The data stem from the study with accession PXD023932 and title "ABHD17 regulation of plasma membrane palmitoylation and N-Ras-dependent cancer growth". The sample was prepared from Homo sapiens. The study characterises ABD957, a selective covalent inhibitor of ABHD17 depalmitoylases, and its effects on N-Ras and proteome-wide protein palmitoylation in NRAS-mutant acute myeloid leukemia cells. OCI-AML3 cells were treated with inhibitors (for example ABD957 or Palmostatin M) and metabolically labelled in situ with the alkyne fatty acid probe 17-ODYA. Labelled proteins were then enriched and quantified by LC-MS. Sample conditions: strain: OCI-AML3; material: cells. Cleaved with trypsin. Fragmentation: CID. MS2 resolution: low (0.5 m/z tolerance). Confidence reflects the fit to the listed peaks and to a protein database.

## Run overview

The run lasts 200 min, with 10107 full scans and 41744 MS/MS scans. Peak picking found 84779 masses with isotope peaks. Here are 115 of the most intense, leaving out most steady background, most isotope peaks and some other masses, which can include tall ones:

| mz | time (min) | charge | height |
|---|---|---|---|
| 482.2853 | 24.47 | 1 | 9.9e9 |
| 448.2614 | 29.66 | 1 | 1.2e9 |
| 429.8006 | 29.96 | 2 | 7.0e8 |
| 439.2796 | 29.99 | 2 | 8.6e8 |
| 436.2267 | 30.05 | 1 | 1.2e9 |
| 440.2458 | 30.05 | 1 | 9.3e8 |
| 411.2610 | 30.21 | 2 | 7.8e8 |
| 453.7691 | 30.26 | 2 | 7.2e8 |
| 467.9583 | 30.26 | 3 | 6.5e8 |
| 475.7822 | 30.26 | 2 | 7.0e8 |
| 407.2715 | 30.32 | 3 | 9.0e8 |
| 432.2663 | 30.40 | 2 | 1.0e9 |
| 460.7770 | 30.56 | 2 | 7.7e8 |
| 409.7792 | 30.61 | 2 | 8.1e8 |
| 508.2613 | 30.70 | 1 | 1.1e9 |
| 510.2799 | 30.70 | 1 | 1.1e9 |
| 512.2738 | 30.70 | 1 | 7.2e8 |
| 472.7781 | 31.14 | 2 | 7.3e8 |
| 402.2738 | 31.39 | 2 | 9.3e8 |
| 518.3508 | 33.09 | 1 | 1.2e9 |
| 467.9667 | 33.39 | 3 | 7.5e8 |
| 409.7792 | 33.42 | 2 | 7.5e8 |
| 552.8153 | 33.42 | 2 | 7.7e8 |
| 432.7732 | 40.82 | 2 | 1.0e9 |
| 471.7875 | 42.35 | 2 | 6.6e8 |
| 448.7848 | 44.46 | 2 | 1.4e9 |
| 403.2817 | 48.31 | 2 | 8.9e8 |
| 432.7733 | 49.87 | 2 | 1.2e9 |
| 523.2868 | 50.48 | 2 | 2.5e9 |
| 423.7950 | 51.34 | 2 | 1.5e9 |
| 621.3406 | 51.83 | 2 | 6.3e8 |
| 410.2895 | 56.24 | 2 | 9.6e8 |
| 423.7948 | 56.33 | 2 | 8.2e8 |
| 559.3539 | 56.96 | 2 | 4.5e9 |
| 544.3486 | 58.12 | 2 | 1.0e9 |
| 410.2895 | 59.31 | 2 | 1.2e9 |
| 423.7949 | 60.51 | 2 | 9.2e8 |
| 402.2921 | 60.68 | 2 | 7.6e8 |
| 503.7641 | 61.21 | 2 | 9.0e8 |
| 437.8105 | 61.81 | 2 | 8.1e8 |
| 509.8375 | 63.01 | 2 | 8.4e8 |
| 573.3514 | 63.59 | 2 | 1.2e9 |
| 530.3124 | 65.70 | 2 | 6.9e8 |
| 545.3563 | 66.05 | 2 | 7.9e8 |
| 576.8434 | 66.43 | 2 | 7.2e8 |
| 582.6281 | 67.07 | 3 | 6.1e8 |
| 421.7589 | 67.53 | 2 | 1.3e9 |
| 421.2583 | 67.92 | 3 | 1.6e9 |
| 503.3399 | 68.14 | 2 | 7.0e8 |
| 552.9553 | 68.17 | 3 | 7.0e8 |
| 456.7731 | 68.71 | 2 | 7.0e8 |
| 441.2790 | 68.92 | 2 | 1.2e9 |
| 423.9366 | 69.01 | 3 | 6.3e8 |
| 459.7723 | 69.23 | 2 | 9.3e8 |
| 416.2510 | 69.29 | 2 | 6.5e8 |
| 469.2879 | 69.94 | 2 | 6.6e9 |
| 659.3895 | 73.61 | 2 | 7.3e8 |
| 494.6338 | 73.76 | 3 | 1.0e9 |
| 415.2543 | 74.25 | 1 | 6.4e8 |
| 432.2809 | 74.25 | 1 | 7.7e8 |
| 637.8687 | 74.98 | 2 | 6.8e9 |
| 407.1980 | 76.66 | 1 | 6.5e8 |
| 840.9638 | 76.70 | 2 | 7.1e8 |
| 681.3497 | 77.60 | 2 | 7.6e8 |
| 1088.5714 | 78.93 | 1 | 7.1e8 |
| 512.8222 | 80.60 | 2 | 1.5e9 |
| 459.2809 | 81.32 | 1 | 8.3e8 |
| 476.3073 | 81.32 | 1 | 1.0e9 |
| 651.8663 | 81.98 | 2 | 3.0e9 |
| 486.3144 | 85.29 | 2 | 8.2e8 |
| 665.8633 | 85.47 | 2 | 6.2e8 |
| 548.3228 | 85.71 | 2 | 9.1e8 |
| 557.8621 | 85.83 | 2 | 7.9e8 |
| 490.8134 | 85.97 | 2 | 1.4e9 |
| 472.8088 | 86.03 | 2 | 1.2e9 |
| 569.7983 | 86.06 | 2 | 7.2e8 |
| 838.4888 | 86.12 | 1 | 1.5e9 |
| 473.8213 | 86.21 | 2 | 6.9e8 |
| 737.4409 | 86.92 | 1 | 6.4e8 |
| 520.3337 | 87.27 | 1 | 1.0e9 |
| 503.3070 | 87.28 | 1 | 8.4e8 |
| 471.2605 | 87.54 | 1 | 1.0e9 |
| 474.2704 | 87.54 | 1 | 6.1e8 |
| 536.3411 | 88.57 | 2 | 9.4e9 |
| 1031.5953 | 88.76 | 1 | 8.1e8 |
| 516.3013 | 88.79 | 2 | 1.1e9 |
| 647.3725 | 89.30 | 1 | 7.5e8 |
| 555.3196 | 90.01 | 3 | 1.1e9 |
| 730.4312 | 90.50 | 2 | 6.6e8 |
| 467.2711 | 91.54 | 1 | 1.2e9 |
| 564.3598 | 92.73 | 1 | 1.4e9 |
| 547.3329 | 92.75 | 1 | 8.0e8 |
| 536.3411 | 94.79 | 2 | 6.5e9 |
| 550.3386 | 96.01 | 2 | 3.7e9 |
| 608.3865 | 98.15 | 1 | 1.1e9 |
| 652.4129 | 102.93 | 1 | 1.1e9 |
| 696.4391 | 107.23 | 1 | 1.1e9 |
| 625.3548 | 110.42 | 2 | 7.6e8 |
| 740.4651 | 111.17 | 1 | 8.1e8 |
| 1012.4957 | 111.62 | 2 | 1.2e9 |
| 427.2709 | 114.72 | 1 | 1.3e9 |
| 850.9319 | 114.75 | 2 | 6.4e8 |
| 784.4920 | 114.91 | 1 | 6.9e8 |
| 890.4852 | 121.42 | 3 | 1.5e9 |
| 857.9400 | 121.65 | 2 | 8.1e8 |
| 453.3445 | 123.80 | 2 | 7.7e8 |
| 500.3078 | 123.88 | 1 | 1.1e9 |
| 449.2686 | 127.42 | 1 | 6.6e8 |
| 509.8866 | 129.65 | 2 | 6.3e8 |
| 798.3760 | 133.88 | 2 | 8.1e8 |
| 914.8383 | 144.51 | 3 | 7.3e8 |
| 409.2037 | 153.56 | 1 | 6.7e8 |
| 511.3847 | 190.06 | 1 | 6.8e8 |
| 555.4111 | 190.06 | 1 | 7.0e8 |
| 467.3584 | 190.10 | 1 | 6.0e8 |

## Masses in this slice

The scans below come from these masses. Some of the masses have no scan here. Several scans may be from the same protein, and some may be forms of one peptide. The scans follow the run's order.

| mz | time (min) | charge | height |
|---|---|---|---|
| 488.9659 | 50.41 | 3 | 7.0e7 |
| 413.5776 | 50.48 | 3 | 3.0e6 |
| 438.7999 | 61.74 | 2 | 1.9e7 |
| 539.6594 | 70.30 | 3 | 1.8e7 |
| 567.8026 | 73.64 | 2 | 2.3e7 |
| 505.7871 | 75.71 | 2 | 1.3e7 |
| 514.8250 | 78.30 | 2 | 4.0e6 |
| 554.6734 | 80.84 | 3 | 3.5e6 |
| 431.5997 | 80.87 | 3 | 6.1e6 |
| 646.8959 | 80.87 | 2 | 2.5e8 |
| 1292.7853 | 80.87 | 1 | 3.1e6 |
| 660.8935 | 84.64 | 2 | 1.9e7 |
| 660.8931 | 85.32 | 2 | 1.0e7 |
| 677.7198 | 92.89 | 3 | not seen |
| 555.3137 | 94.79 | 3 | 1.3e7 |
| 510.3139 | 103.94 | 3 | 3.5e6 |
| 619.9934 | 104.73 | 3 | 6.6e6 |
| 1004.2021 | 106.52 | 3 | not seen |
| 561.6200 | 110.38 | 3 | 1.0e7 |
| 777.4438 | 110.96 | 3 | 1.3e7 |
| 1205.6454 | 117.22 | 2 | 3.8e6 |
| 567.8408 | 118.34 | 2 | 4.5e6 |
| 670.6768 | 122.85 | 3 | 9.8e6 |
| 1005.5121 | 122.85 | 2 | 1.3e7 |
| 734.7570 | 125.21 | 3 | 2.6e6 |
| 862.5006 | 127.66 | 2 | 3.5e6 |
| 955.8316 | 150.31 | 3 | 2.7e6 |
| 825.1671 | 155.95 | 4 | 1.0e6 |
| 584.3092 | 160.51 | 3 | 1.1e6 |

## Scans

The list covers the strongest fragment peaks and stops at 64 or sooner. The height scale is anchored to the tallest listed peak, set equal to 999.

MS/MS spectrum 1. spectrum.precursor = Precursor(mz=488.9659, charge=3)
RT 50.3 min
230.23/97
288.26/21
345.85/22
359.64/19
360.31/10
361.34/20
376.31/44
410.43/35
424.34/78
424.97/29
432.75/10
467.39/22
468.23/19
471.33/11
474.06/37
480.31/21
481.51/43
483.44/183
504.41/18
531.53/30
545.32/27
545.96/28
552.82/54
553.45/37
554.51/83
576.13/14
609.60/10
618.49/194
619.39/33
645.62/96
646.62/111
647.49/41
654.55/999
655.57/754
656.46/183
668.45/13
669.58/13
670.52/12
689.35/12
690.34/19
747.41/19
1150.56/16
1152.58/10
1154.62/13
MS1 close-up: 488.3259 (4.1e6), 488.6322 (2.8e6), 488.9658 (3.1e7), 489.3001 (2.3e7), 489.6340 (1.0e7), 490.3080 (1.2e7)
Matches:
#1 (tmt)-FQIEAAISK(tmt) [75%]
Fragment ions: 376.31 (y1+), 424.34 (y6++), 483.44 (precursor-H2O+++), 618.49 (b3+), 619.39 (b3+ M+1)

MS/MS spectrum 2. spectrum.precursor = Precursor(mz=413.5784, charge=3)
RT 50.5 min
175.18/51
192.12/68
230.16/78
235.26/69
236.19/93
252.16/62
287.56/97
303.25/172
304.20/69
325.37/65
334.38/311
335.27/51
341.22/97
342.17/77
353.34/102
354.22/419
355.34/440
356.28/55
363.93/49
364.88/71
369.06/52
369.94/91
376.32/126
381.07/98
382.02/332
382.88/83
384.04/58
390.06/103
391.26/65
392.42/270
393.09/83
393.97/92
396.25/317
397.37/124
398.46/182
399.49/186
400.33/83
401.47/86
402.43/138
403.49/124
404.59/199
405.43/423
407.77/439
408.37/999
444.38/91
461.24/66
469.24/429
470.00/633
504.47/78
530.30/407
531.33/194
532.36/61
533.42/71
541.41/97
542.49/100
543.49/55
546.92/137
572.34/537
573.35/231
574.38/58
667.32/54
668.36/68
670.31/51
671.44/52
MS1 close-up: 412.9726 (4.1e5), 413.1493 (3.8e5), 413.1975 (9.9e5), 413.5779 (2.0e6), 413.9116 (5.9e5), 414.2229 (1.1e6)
Matches:
#1 (tmt)-TLQHNLAGR [90%]
Fragment ions: 175.18 (y1+), 303.25 (y3+ or a1+), 334.38 (y6++), 355.34 (b4++), 398.46 (y7++), 407.77 (precursor-H2O+++), 444.38 (b2+), 469.24 (b6++), 504.47 (b7++), 530.30 (y5+), 531.33 (y5+ M+1), 572.34 (b3+), 573.35 (b3+ M+1), 667.32 (y6+)

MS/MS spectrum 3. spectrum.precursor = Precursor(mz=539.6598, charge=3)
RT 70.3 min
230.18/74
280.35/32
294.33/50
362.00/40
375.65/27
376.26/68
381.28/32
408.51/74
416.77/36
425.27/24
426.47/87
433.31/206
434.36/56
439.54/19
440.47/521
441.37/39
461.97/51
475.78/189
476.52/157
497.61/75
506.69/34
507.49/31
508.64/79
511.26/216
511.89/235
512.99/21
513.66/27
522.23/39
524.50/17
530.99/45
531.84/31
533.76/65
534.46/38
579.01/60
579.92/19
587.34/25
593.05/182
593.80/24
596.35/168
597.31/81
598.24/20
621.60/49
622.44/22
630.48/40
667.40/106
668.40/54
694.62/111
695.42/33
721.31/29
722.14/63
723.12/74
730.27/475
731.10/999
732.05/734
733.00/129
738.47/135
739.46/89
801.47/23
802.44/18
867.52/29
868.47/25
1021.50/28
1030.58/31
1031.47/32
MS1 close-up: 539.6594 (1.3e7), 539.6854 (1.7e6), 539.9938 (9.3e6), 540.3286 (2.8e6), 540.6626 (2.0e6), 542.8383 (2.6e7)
Matches:
#1 (tmt)-K(tmt)YEAAYGK(tmt) [99%]
Fragment ions: 376.26 (y1+), 433.31 (y2+), 440.47 (b3++), 475.78 (b4++), 511.26 (b5++), 587.34 (b1+), 593.05 (b6++), 596.35 (y3+), 597.31 (y3+ M+1), 667.40 (y4+), 668.40 (y4+ M+1), 738.47 (y5+), 867.52 (y6+), 1030.58 (y7+)

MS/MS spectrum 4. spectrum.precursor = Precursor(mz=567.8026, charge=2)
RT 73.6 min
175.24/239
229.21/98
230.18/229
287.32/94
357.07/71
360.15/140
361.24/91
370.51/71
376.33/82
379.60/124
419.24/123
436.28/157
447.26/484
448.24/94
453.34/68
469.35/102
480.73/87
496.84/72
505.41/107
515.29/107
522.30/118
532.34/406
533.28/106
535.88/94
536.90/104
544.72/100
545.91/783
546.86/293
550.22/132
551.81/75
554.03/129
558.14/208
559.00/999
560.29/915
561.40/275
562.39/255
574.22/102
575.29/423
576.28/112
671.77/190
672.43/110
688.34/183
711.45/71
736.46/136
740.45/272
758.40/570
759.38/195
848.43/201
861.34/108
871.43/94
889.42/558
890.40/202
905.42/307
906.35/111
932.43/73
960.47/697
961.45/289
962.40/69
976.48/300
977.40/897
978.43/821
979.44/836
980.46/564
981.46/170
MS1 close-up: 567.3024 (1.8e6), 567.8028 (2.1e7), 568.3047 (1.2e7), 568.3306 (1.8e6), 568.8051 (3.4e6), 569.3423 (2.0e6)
Matches:
#1 (tmt)-GC(cam)IPTMAR [99%]
Fragment ions: 175.24 (y1+), 287.32 (b1+), 360.15 (y3-NH3+), 419.24 (a2+), 447.26 (b2+), 448.24 (b2+ M+1), 532.34 (a3+), 559.00 (precursor-H2O++), 560.29 (b3+), 561.40 (b3+ M+1), 575.29 (y5+), 576.28 (y5+ M+1), 688.34 (y6+), 740.45 (b5-H2O+), 758.40 (b5+), 759.38 (b5+ M+1), 848.43 (y7+), 871.43 (b6-H2O+), 889.42 (b6+), 890.40 (b6+ M+1), 932.43 (a7+), 960.47 (b7+), 961.45 (b7+ M+1)

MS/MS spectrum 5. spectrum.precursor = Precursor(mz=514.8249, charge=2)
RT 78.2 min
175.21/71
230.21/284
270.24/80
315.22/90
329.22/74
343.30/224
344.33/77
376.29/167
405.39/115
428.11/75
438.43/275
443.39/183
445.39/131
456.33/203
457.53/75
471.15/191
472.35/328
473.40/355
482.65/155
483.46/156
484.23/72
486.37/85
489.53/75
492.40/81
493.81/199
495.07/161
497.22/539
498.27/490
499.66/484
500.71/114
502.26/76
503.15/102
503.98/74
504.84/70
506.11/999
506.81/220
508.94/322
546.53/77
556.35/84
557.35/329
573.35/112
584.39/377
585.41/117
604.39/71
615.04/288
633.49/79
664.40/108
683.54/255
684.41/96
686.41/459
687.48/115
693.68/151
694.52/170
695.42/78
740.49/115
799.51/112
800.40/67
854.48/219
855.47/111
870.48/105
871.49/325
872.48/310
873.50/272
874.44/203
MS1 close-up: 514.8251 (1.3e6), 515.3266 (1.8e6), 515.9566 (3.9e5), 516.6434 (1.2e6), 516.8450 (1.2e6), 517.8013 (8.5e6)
Matches:
#1 (tmt)-IIQVGNR [45%]
#2 (tmt)-ILQVGNR [45%]
I/L variants: identical fragment masses.
Fragment ions for the leading candidate: 175.21 (y1+), 315.22 (a1+), 329.22 (y3-NH3+), 343.30 (b1+), 445.39 (y4+), 456.33 (b2+), 457.53 (b2+ M+1), 506.11 (precursor-H2O++), 556.35 (a3+ or y5-NH3+), 573.35 (y5+), 584.39 (b3+), 585.41 (b3+ M+1), 683.54 (b4+), 684.41 (b4+ M+1), 686.41 (y6+), 687.48 (y6+ M+1), 740.49 (b5+), 854.48 (b6+), 855.47 (b6+ M+1)

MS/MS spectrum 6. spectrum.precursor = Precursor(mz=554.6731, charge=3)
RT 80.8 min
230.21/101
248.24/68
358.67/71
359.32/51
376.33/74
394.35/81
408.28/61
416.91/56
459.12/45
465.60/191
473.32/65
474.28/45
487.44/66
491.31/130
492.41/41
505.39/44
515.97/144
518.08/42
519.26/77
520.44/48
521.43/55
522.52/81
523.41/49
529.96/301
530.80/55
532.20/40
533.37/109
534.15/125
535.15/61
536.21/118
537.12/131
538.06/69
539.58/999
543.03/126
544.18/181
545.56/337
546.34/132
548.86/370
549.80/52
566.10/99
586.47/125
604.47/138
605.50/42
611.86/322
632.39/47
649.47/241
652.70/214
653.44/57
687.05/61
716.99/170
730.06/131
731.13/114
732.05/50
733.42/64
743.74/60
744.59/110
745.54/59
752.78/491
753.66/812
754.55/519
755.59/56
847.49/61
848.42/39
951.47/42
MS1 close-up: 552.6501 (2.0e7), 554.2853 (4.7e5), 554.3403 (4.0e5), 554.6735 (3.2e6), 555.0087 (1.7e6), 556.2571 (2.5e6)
Matches:
#1 (tmt)-EK(tmt)VNELS(fo)K(tmt) [85%]
Fragment ions: 376.33 (y1+), 465.60 (b4++), 473.32 (y2-H2O+), 491.31 (y2+), 492.41 (y2+ M+1), 529.96 (b5++), 548.86 (precursor-H2O+++), 586.47 (b6++ or y3-H2O+), 604.47 (y3+), 605.50 (y3+ M+1), 652.70 (y7++), 733.42 (y4+), 847.49 (y5+), 848.42 (y5+ M+1)

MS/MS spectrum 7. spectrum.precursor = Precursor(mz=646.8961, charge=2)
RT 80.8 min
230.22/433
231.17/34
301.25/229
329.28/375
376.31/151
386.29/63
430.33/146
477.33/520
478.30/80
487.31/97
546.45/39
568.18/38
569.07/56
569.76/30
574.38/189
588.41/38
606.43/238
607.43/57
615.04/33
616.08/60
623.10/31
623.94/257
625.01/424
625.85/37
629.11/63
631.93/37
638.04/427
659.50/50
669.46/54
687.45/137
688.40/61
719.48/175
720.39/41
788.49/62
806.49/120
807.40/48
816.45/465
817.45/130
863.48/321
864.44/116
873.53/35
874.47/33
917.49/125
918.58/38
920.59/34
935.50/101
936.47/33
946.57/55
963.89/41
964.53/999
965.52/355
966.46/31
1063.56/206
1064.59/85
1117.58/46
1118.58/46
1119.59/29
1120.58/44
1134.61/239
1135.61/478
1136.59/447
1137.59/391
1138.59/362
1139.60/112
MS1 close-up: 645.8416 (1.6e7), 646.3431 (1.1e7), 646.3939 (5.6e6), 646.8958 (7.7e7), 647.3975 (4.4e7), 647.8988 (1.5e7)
Matches:
#1 (tmt)-VTGSLETK(tmt) [99%]
Fragment ions: 301.25 (a1+), 329.28 (b1+), 376.31 (y1+), 430.33 (b2+), 477.33 (y2+), 478.30 (y2+ M+1), 487.31 (b3+), 546.45 (a4+), 574.38 (b4+), 588.41 (y3-H2O+), 606.43 (y3+), 607.43 (y3+ M+1), 638.04 (precursor-H2O++), 659.50 (a5+), 669.46 (b5-H2O+), 687.45 (b5+), 688.40 (b5+ M+1), 719.48 (y4+), 720.39 (y4+ M+1), 806.49 (y5+), 807.40 (y5+ M+1), 816.45 (b6+), 817.45 (b6+ M+1), 863.48 (y6+), 864.44 (y6+ M+1), 917.49 (b7+), 918.58 (b7+ M+1), 946.57 (y7-H2O+), 964.53 (y7+), 965.52 (y7+ M+1)

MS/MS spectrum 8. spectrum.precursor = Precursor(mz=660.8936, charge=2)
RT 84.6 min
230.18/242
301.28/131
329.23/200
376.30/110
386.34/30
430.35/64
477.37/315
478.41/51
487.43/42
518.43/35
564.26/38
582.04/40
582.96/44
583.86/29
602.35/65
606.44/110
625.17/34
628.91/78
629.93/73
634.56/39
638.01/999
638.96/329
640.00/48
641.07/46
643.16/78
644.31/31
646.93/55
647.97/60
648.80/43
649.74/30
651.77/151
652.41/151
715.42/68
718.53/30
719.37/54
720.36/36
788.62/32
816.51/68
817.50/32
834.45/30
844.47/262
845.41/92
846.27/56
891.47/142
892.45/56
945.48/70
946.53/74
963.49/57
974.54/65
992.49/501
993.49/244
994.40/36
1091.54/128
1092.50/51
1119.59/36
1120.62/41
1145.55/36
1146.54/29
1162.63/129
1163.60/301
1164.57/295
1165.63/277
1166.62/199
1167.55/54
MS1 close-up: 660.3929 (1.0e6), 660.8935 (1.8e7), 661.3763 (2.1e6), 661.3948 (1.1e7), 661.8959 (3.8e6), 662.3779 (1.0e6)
Compared with scan 7, this peptide measures about 27.99 Da heavier. The peaks in common include that scan's b1+, b2+, b3+, y1+, y2+, y3+ and y4+. Shifted by that mass: scan 7's b4+ to 602.35, b5+ to 715.42, b6+ to 844.47, b7+ to 945.48, y5+ to 834.45.
Matches:
#1 (tmt)-VTGS(fo)LETK(tmt) [90%]
Fragment ions: 301.28 (a1+), 329.23 (b1+), 376.30 (y1+), 430.35 (b2+), 477.37 (y2+), 478.41 (y2+ M+1), 487.43 (b3+), 602.35 (b4+), 606.44 (y3+), 651.77 (precursor-H2O++), 715.42 (b5+), 719.37 (y4+), 834.45 (y5+), 844.47 (b6+), 845.41 (b6+ M+1), 891.47 (y6+), 892.45 (y6+ M+1), 945.48 (b7+), 974.54 (y7-H2O+), 992.49 (y7+), 993.49 (y7+ M+1)

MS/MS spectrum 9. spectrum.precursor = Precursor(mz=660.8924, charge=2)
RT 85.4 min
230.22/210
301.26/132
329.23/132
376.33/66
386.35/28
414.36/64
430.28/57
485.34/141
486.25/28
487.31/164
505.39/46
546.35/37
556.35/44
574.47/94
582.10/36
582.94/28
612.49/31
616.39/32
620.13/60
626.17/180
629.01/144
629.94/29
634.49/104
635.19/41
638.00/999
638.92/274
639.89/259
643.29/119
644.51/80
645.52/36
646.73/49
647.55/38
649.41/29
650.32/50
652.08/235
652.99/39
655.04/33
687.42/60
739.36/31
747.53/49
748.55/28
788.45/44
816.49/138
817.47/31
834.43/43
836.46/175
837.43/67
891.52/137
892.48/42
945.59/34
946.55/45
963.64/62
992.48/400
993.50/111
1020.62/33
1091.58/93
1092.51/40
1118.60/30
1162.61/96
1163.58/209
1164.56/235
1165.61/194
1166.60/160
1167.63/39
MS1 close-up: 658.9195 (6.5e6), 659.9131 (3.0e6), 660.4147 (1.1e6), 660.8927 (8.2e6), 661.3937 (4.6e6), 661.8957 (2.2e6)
Same precursor as scan 8. A modification may sit on another residue here, which would move the fragments between the two sites. The peaks in common include that scan's b1+, b2+, b3+, b7+, y1+, y5+, y6+ and y7+.
Matches:
#1 (tmt)-VTGSLET(fo)K(tmt) [90%]
Fragment ions: 301.26 (a1+), 329.23 (b1+), 376.33 (y1+), 430.28 (b2+), 487.31 (b3+), 505.39 (y2+), 546.35 (a4+), 556.35 (b4-H2O+), 574.47 (b4+), 616.39 (y3-H2O+), 634.49 (y3+), 652.08 (precursor-H2O++), 687.42 (b5+), 747.53 (y4+), 748.55 (y4+ M+1), 788.45 (a6+), 816.49 (b6+), 834.43 (y5+), 891.52 (y6+), 892.48 (y6+ M+1), 945.59 (b7+), 992.48 (y7+), 993.50 (y7+ M+1)

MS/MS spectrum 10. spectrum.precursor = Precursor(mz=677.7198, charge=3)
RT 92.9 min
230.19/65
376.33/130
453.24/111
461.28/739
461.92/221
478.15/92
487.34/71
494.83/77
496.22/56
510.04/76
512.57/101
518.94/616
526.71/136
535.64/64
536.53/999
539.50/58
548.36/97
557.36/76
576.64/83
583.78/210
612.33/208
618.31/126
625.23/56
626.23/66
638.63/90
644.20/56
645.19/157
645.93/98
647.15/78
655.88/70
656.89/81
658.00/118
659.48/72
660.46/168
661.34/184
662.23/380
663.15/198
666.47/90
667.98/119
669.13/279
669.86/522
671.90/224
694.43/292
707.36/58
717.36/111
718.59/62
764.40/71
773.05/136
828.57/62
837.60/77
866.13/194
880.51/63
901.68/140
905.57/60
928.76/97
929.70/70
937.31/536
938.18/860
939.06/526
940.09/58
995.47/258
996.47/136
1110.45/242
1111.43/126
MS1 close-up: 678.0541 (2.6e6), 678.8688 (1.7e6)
Matches:
#1 (tmt)-ASVMVYDDTSK(tmt)K(tmt) [99%]
Fragment ions: 376.33 (y1+), 461.28 (y4++), 487.34 (b3+), 518.94 (y5++), 576.64 (y6++), 618.31 (b4+), 658.00 (y7++), 671.90 (precursor-H2O+++), 707.36 (y8++), 717.36 (b5+), 773.05 (y9++), 828.57 (b11++), 866.13 (y11++), 880.51 (b6+), 995.47 (b7+), 996.47 (b7+ M+1), 1110.45 (b8+), 1111.43 (b8+ M+1)

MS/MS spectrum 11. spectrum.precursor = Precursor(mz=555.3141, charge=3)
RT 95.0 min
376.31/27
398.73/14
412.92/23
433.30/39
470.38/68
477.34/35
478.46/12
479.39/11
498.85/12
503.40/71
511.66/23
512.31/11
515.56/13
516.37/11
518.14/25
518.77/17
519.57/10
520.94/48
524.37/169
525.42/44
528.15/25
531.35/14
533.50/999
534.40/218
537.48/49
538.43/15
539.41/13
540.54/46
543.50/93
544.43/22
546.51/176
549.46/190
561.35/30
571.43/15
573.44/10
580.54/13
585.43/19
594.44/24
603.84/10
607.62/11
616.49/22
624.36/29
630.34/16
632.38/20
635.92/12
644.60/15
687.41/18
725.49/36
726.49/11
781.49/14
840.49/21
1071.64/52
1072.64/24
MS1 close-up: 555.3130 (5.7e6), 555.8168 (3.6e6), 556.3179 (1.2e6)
Matches:
#1 (tmt)-AM(ox)LPPNSFQGK(tmt) [98%]
Fragment ions: 376.31 (y1+), 433.30 (y2+), 533.50 (a3+), 549.46 (precursor-H2O+++), 616.49 (b9++)

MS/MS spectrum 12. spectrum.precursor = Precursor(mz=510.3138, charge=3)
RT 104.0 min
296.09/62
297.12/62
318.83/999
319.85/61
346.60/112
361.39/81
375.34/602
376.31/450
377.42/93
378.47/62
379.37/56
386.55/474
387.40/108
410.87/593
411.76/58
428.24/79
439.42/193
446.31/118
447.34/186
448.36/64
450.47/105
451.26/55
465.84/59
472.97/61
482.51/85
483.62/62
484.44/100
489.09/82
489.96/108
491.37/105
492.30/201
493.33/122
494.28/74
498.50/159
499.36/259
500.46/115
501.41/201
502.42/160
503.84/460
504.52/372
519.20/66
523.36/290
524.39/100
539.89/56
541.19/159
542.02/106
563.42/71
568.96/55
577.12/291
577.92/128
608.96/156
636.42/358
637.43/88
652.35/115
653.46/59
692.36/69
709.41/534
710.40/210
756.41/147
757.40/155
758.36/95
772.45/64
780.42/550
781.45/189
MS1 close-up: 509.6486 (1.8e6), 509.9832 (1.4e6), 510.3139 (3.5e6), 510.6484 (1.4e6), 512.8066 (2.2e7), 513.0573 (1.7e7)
Matches:
#1 (tmt)-GIVHIAGEFK(tmt) [99%]
Fragment ions: 318.83 (b4++), 375.34 (b5++), 376.31 (y1+), 377.42 (y1+ M+1), 410.87 (b6++), 439.42 (b7++), 447.34 (y6++), 499.36 (b3+), 500.46 (b3+ M+1), 503.84 (b8++), 504.52 (precursor-H2O+++), 523.36 (y2+), 524.39 (y2+ M+1), 636.42 (b4+), 637.43 (b4+ M+1), 652.35 (y3+), 653.46 (y3+ M+1), 692.36 (y4-NH3+), 709.41 (y4+), 710.40 (y4+ M+1), 780.42 (y5+), 781.45 (y5+ M+1)

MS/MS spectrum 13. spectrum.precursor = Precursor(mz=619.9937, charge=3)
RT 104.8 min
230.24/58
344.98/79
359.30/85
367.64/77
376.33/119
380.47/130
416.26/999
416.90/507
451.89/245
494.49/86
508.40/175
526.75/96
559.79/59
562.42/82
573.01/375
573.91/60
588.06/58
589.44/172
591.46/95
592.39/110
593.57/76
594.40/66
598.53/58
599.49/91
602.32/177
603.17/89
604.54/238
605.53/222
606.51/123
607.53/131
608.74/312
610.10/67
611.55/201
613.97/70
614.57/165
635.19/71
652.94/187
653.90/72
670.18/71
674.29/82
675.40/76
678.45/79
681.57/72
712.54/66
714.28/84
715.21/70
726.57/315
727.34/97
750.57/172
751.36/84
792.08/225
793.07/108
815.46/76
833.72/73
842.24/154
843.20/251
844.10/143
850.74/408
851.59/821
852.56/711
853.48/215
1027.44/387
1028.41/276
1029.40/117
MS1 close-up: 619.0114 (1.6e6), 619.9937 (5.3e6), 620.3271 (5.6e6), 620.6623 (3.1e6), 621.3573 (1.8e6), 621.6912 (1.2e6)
Matches:
#1 (tmt)-EK(tmt)DAIEC(cam)FMTR [99%]
Fragment ions: 359.30 (b1+), 416.26 (b3++), 451.89 (b4++), 508.40 (b5++), 573.01 (b6++), 652.94 (b7++), 714.28 (y5+), 726.57 (b8++), 750.57 (y10++), 792.08 (b9++), 1027.44 (y8+), 1028.41 (y8+ M+1)

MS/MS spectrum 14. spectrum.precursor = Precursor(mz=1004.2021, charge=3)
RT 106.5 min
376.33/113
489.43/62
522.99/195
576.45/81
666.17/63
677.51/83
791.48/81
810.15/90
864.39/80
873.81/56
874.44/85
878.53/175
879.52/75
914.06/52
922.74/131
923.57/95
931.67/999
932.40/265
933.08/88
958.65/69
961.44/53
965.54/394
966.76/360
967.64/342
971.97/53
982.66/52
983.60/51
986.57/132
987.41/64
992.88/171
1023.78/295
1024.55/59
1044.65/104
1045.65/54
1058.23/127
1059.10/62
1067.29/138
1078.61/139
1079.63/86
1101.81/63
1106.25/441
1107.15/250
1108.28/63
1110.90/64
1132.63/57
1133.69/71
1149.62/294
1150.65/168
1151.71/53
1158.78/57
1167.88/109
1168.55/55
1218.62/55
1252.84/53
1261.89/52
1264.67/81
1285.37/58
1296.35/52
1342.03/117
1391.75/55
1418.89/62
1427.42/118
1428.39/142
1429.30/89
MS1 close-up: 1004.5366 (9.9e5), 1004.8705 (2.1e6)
Matches:
#1 (tmt)-VLFRPSDTANSSNQDALSSNTSLK(tmt) [99%]
Fragment ions: 376.33 (y1+), 489.43 (y2+), 522.99 (b7++), 576.45 (y3+), 677.51 (y4+), 791.48 (y5+), 810.15 (b13++), 874.44 (b14++), 878.53 (y6+), 879.52 (y6+ M+1), 931.67 (b15++), 965.54 (y7+), 1023.78 (b17++), 1044.65 (b7+), 1045.65 (b7+ M+1), 1058.23 (b18-H2O++), 1067.29 (b18++), 1078.61 (y8+), 1079.63 (y8+ M+1), 1132.63 (y9-NH3+), 1133.69 (y20++), 1149.62 (y9+), 1150.65 (y9+ M+1), 1158.78 (b20-H2O++), 1167.88 (b20++), 1261.89 (b22++), 1264.67 (y10+), 1285.37 (y22++), 1342.03 (y23++)

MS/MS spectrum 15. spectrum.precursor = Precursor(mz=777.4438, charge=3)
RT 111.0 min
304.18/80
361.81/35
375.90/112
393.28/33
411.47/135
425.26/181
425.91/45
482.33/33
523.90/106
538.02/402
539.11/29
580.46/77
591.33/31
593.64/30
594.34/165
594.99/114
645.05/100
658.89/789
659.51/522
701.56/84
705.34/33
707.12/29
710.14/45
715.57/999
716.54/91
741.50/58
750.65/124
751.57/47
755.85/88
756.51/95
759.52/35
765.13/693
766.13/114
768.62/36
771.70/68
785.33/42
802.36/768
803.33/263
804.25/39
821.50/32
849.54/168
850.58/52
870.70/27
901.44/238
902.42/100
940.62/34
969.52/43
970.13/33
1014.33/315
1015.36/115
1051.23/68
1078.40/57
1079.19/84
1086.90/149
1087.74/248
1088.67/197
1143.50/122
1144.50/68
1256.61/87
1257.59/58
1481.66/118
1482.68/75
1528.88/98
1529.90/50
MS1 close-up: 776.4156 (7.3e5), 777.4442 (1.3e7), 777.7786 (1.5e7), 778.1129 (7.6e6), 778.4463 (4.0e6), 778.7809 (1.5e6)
Matches:
#1 (tmt)-YK(tmt)VPQLEIVPNSAEER [99%]
Fragment ions: 304.18 (y2+), 375.90 (b2++), 393.28 (b1+), 425.26 (b3++), 538.02 (b5++), 591.33 (y5+), 594.34 (b6++), 658.89 (b7++), 705.34 (y6+), 715.57 (b8++), 741.50 (y13++), 750.65 (b2+), 751.57 (b2+ M+1), 765.13 (b9++), 771.70 (precursor-H2O+++), 785.33 (y7-NH3+), 802.36 (y7+), 803.33 (y7+ M+1), 821.50 (a3+), 849.54 (b3+), 850.58 (b3+ M+1), 870.70 (b11++), 901.44 (y8+), 902.42 (y8+ M+1), 940.62 (b13-H2O++), 969.52 (y15++), 1014.33 (b14++ or y9+), 1143.50 (y10+), 1144.50 (y10+ M+1), 1256.61 (y11+), 1257.59 (y11+ M+1), 1481.66 (y13+), 1482.68 (y13+ M+1), 1528.88 (b9+), 1529.90 (b9+ M+1)

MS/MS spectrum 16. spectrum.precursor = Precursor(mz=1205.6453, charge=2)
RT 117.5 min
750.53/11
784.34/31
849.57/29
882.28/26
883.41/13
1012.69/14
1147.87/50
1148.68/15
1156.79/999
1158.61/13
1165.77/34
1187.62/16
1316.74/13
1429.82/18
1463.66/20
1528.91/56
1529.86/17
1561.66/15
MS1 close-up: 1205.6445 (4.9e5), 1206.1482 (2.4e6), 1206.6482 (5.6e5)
Against scan 15, this peptide measures about 79.97 Da heavier. Shared peaks include scan 15's b3+ and b9+. Moved by the same mass: scan 15's y7+ to 882.28.
Matches:
#1 (tmt)-YK(tmt)VPQLEIVPNS(ph)AEER [80%]
Fragment ions: 784.34 (y7-H3PO4+), 849.57 (b3+), 882.28 (y7+), 883.41 (y8-H3PO4+), 1156.79 (precursor-H3PO4++), 1316.74 (b7+), 1429.82 (b8+), 1463.66 (y13-H3PO4+), 1528.91 (b9+), 1529.86 (b9+ M+1)

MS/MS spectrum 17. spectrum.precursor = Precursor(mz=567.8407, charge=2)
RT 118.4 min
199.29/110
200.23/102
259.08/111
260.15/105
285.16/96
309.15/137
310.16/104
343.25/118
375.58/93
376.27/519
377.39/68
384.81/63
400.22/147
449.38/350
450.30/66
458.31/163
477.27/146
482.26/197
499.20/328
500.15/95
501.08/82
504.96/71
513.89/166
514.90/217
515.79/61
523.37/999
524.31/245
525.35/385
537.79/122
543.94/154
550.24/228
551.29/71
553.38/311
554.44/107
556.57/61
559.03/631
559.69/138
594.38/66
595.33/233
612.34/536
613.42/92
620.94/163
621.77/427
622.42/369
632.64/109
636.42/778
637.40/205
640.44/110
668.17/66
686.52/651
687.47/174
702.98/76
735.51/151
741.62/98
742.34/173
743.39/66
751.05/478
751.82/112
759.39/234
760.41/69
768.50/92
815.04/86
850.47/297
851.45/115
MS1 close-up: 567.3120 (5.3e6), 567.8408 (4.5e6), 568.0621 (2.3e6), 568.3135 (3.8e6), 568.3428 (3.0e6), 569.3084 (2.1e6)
Matches:
#1 NGLDVLFK(tmt) [99%]
Fragment ions: 285.16 (b3+), 376.27 (y1+), 377.39 (y1+ M+1), 400.22 (b4+), 482.26 (b5-NH3+ or y6++), 499.20 (b5+), 500.15 (b5+ M+1), 523.37 (y2+), 524.31 (y2+ M+1), 559.03 (precursor-H2O++), 594.38 (b6-H2O+), 595.33 (b6-NH3+), 612.34 (b6+), 613.42 (b6+ M+1), 636.42 (y3+), 637.40 (y3+ M+1), 735.51 (y4+), 742.34 (b7-NH3+), 743.39 (b7-NH3+ M+1), 759.39 (b7+), 760.41 (b7+ M+1), 850.47 (y5+), 851.45 (y5+ M+1)

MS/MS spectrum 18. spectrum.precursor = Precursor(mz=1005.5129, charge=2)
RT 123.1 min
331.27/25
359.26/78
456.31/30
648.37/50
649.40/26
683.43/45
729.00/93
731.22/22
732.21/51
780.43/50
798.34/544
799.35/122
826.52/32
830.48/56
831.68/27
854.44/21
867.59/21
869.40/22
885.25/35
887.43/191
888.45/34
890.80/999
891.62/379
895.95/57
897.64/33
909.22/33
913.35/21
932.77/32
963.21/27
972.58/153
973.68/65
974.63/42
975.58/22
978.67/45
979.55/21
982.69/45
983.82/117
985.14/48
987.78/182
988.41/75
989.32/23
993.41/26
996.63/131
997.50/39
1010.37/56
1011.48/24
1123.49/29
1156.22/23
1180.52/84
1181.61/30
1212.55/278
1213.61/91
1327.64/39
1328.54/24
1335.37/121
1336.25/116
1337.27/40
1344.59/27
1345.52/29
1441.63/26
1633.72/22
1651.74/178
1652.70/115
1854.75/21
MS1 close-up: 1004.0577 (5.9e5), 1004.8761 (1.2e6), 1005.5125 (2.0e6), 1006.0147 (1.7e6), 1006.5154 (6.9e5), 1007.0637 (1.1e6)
Matches:
#1 (tmt)-EPLNFGIPDGSTGFSSR [99%]
Fragment ions: 359.26 (b1+), 456.31 (b2+), 683.43 (b4+), 780.43 (y8-H2O+), 798.34 (y8+), 799.35 (y8+ M+1), 826.52 (y16++), 830.48 (b5+), 869.40 (b6-H2O+), 887.43 (b6+), 888.45 (b6+ M+1), 913.35 (y9+), 972.58 (a7+), 993.41 (y10-NH3+), 996.63 (precursor-H2O++), 1010.37 (y10+), 1011.48 (y10+ M+1), 1123.49 (y11+), 1180.52 (y12+), 1181.61 (y12+ M+1), 1212.55 (b9+), 1213.61 (b9+ M+1), 1327.64 (y13+), 1328.54 (y13+ M+1), 1441.63 (y14+), 1633.72 (y16-H2O+), 1651.74 (y16+), 1652.70 (y16+ M+1)

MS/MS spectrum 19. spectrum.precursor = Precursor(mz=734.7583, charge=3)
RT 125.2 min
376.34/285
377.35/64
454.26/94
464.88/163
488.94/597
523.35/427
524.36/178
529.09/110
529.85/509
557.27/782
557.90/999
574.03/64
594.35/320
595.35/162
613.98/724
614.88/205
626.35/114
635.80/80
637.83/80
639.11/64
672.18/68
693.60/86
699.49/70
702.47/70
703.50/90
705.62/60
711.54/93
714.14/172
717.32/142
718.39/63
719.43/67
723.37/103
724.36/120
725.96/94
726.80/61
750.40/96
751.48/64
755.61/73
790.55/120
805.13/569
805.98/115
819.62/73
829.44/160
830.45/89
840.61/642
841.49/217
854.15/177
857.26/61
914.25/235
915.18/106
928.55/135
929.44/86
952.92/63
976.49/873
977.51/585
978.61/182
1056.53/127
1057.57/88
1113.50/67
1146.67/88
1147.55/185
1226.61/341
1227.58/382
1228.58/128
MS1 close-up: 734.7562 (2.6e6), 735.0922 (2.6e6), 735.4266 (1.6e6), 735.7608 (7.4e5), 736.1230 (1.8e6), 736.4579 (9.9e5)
Matches:
#1 (tmt)-DQSAVVVQGLPEGVAFK(tmt) [99%]
Fragment ions: 376.34 (y1+), 377.35 (y1+ M+1), 464.88 (b7++), 488.94 (y7++), 523.35 (y2+), 524.36 (y2+ M+1), 529.09 (b8++), 557.27 (b9++), 574.03 (y9++), 594.35 (y3+), 595.35 (y3+ M+1), 613.98 (b10++), 637.83 (y10++), 702.47 (a5+), 750.40 (y5+), 755.61 (b13++), 805.13 (b14++), 829.44 (b6+), 830.45 (b6+ M+1), 840.61 (b15++), 914.25 (b16++), 928.55 (b7+), 976.49 (y7+), 977.51 (y7+ M+1), 1056.53 (b8+), 1057.57 (b8+ M+1), 1113.50 (b9+), 1146.67 (y9+), 1226.61 (b10+)

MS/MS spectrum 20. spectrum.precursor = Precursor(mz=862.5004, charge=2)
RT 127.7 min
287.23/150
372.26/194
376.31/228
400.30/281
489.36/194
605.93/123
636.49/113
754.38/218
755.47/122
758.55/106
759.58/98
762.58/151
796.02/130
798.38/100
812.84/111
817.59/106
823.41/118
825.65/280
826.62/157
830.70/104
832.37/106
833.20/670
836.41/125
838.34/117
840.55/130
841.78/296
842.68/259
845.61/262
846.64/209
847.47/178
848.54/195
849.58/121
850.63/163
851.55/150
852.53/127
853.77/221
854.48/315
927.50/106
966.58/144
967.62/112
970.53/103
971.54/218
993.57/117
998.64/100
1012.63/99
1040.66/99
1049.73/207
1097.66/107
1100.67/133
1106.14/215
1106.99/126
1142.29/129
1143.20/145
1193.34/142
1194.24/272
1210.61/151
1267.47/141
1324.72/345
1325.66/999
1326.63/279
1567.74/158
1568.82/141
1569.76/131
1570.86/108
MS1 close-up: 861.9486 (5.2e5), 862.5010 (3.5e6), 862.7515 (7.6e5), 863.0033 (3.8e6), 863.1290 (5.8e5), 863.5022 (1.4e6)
Matches:
#1 (tmt)-GLPQEVLNENLLR [55%]
Fragment ions: 287.23 (b1+), 372.26 (a2+), 400.30 (b2+), 754.38 (b5+), 755.47 (b5+ M+1), 758.55 (y6+), 836.41 (b6-NH3+), 853.77 (precursor-H2O++), 966.58 (b7+), 967.62 (b7+ M+1), 970.53 (y8+), 1210.61 (y10-NH3+), 1324.72 (y11+)

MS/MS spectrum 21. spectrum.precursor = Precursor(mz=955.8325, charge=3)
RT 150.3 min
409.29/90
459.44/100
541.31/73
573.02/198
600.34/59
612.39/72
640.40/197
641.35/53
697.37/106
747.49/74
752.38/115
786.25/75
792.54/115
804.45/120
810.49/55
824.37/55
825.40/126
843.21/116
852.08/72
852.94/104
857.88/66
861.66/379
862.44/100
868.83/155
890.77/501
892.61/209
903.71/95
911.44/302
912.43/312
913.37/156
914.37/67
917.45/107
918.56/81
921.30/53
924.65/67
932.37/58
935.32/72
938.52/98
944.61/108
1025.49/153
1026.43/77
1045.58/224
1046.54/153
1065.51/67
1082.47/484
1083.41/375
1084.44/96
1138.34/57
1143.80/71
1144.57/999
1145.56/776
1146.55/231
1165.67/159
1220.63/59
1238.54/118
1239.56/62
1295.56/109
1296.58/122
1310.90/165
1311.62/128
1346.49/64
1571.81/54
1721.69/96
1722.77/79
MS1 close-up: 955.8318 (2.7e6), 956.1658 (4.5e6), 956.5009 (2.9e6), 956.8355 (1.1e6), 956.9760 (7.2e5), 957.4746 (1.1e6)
Matches:
#1 (tmt)-ELGAFGLQVPSELGGVGLC(cam)NTQYAR [99%]
Fragment ions: 409.29 (y3+), 459.44 (b7++), 573.02 (b9++), 600.34 (b4+), 747.49 (b5+), 752.38 (y6+), 804.45 (b6+), 843.21 (b15++), 861.66 (y16++), 892.61 (b16++), 911.44 (y17++), 912.43 (y7+), 913.37 (y7+ M+1), 917.45 (b7+), 921.30 (b17++), 1025.49 (y8+), 1026.43 (y8+ M+1), 1045.58 (b8+), 1046.54 (b8+ M+1), 1065.51 (y9-NH3+), 1082.47 (y9+), 1083.41 (y9+ M+1), 1144.57 (b9+), 1145.56 (b9+ M+1), 1238.54 (y11+), 1239.56 (y11+ M+1), 1295.56 (y12+), 1310.90 (b23++), 1311.62 (b11-NH3+), 1721.69 (y16+), 1722.77 (y16+ M+1)

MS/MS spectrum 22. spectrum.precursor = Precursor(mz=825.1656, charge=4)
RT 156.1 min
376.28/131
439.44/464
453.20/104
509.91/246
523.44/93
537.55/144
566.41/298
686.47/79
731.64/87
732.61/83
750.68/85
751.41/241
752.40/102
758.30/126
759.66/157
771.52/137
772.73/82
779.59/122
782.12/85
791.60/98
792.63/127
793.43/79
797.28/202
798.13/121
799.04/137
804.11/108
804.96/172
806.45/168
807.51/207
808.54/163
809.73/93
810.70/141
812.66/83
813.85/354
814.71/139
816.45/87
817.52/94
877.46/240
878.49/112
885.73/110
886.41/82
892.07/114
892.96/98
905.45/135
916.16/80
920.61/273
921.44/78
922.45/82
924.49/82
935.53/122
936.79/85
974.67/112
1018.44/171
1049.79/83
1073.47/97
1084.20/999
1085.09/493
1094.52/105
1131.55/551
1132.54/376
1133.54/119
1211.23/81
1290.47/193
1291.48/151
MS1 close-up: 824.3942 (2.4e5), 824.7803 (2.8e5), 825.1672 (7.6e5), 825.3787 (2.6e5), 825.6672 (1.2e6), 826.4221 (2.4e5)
Matches:
#1 (tmt)-SS(fo)EMNVLIPTEGGDFNEFPVPEQFK(tmt) [20%]
#2 (tmt)-S(fo)SEMNVLIPTEGGDFNEFPVPEQFK(tmt) [20%]
Positional isomers that this scan does not fully resolve.
Fragment ions for the leading candidate: 376.28 (y1+), 439.44 (y5++), 523.44 (y2+), 758.30 (b12++), 806.45 (b5+), 877.46 (y5+), 878.49 (y5+ M+1), 892.07 (y13++), 905.45 (b6+), 920.61 (y14++), 1018.44 (b7+), 1073.47 (y7+), 1084.20 (y17++), 1131.55 (b8+), 1132.54 (b8+ M+1), 1211.23 (b20++)

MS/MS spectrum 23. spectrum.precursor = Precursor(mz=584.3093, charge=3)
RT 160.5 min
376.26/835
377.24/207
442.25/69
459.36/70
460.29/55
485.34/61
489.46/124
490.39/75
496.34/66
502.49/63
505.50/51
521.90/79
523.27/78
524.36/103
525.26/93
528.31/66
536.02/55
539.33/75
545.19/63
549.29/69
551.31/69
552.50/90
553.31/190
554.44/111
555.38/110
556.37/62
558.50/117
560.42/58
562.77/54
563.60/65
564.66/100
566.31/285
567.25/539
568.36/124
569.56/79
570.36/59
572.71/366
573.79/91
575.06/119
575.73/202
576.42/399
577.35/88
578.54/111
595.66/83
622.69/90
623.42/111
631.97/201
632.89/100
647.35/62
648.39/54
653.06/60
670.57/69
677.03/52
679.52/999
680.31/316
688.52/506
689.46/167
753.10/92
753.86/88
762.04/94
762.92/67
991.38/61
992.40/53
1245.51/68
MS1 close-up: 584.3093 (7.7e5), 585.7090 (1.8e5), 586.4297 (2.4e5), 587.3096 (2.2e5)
Matches:
#1 DLNSDMDSILASLK(tmt) [99%]
Fragment ions: 376.26 (y1+), 377.24 (y1+ M+1), 489.46 (y2+), 496.34 (b9++), 528.31 (b5-NH3+), 545.19 (b5+), 558.50 (y3-H2O+), 576.42 (y3+), 577.35 (y3+ M+1), 578.54 (precursor-H2O+++), 631.97 (b12++), 647.35 (y4+), 679.52 (b13-H2O++), 688.52 (b13++), 753.10 (y12-H2O++), 762.04 (y12++), 991.38 (b9+), 1245.51 (b12-NH3+)

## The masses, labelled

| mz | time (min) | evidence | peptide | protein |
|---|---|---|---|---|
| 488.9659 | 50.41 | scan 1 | (tmt)-FQIEAAISK(tmt) (uncertain) | ACADVL, if the peptide is right |
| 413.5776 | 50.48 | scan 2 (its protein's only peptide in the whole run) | (tmt)-TLQHNLAGR | SLC35A5 (rests on one peptide) |
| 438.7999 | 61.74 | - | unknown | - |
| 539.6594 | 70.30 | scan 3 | (tmt)-K(tmt)YEAAYGK(tmt) | HADHA |
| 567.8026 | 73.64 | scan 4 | (tmt)-GC(cam)IPTMAR | SLC25A11 |
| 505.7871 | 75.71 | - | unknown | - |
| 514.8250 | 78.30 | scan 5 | (tmt)-IIQVGNR (I or L uncertain) | GTF2I (or a close relative) |
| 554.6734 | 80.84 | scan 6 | (tmt)-EK(tmt)VNELS(fo)K(tmt) | CSN1S1 of Bos taurus, a contaminant |
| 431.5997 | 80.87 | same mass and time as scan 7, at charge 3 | (tmt)-VTGSLETK(tmt) | VDAC1 |
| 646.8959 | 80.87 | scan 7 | (tmt)-VTGSLETK(tmt) | VDAC1 |
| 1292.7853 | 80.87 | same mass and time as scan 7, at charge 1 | (tmt)-VTGSLETK(tmt) | VDAC1 |
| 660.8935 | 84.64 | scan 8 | (tmt)-VTGS(fo)LETK(tmt) | VDAC1 |
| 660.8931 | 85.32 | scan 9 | (tmt)-VTGSLET(fo)K(tmt) | VDAC1 |
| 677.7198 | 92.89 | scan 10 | (tmt)-ASVMVYDDTSK(tmt)K(tmt) | EVL |
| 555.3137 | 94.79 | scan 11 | (tmt)-AM(ox)LPPNSFQGK(tmt) | DECR1 |
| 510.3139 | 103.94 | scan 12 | (tmt)-GIVHIAGEFK(tmt) | MMGT1 |
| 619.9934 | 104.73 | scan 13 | (tmt)-EK(tmt)DAIEC(cam)FMTR | ABHD17B |
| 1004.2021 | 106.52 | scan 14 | (tmt)-VLFRPSDTANSSNQDALSSNTSLK(tmt) | MMGT1 |
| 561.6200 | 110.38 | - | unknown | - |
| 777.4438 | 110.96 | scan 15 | (tmt)-YK(tmt)VPQLEIVPNSAEER | CSN1S1 of Bos taurus, a contaminant |
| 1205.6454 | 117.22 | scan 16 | (tmt)-YK(tmt)VPQLEIVPNS(ph)AEER (uncertain) | CSN1S1 of Bos taurus, a contaminant, if the peptide is right |
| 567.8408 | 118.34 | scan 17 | NGLDVLFK(tmt) | SLC25A11 |
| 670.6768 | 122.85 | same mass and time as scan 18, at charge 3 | (tmt)-EPLNFGIPDGSTGFSSR | EBAG9 |
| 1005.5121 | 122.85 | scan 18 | (tmt)-EPLNFGIPDGSTGFSSR | EBAG9 |
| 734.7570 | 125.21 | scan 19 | (tmt)-DQSAVVVQGLPEGVAFK(tmt) | GTF2I |
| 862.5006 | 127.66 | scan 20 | (tmt)-GLPQEVLNENLLR (uncertain) | CSN1S1 of Bos taurus, a contaminant, if the peptide is right |
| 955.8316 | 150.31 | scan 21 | (tmt)-ELGAFGLQVPSELGGVGLC(cam)NTQYAR | ACADVL |
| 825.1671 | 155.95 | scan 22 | (tmt)-SS(fo)EMNVLIPTEGGDFNEFPVPEQFK(tmt) (only a guess) | CAP1, if the peptide is right |
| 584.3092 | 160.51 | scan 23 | DLNSDMDSILASLK(tmt) | HADHA |

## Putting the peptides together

- Scans 3 and 23: 2 peptides of Trifunctional enzyme subunit alpha, mitochondrial (HADHA, P40939). These scans cover residues 647-660 and 735-742 of its 763 residues.
- Scans 4 and 17: 2 peptides of Mitochondrial 2-oxoglutarate/malate carrier protein (SLC25A11, Q02978). These scans cover residues 183-190 and 261-268 of its 314 residues.
- Scans 5 and 19: 2 peptides of General transcription factor II-I (GTF2I, P78347). These scans cover residues 144-160 and 527-533 of its 998 residues. 1 of the peptides could also come from a close relative.
- Scans 6 and 15: 2 peptides of Alpha-S1-casein (CSN1S1, P02662, Bos taurus), a common contaminant. These scans cover residues 50-57 and 119-134 of its 214 residues. Scans 16 and 20 may belong here too.
- Scans 12 and 14: 2 peptides of ER membrane protein complex subunit 5 (MMGT1, Q8N4V1). These scans cover residues 59-68 and 99-122 of its 131 residues.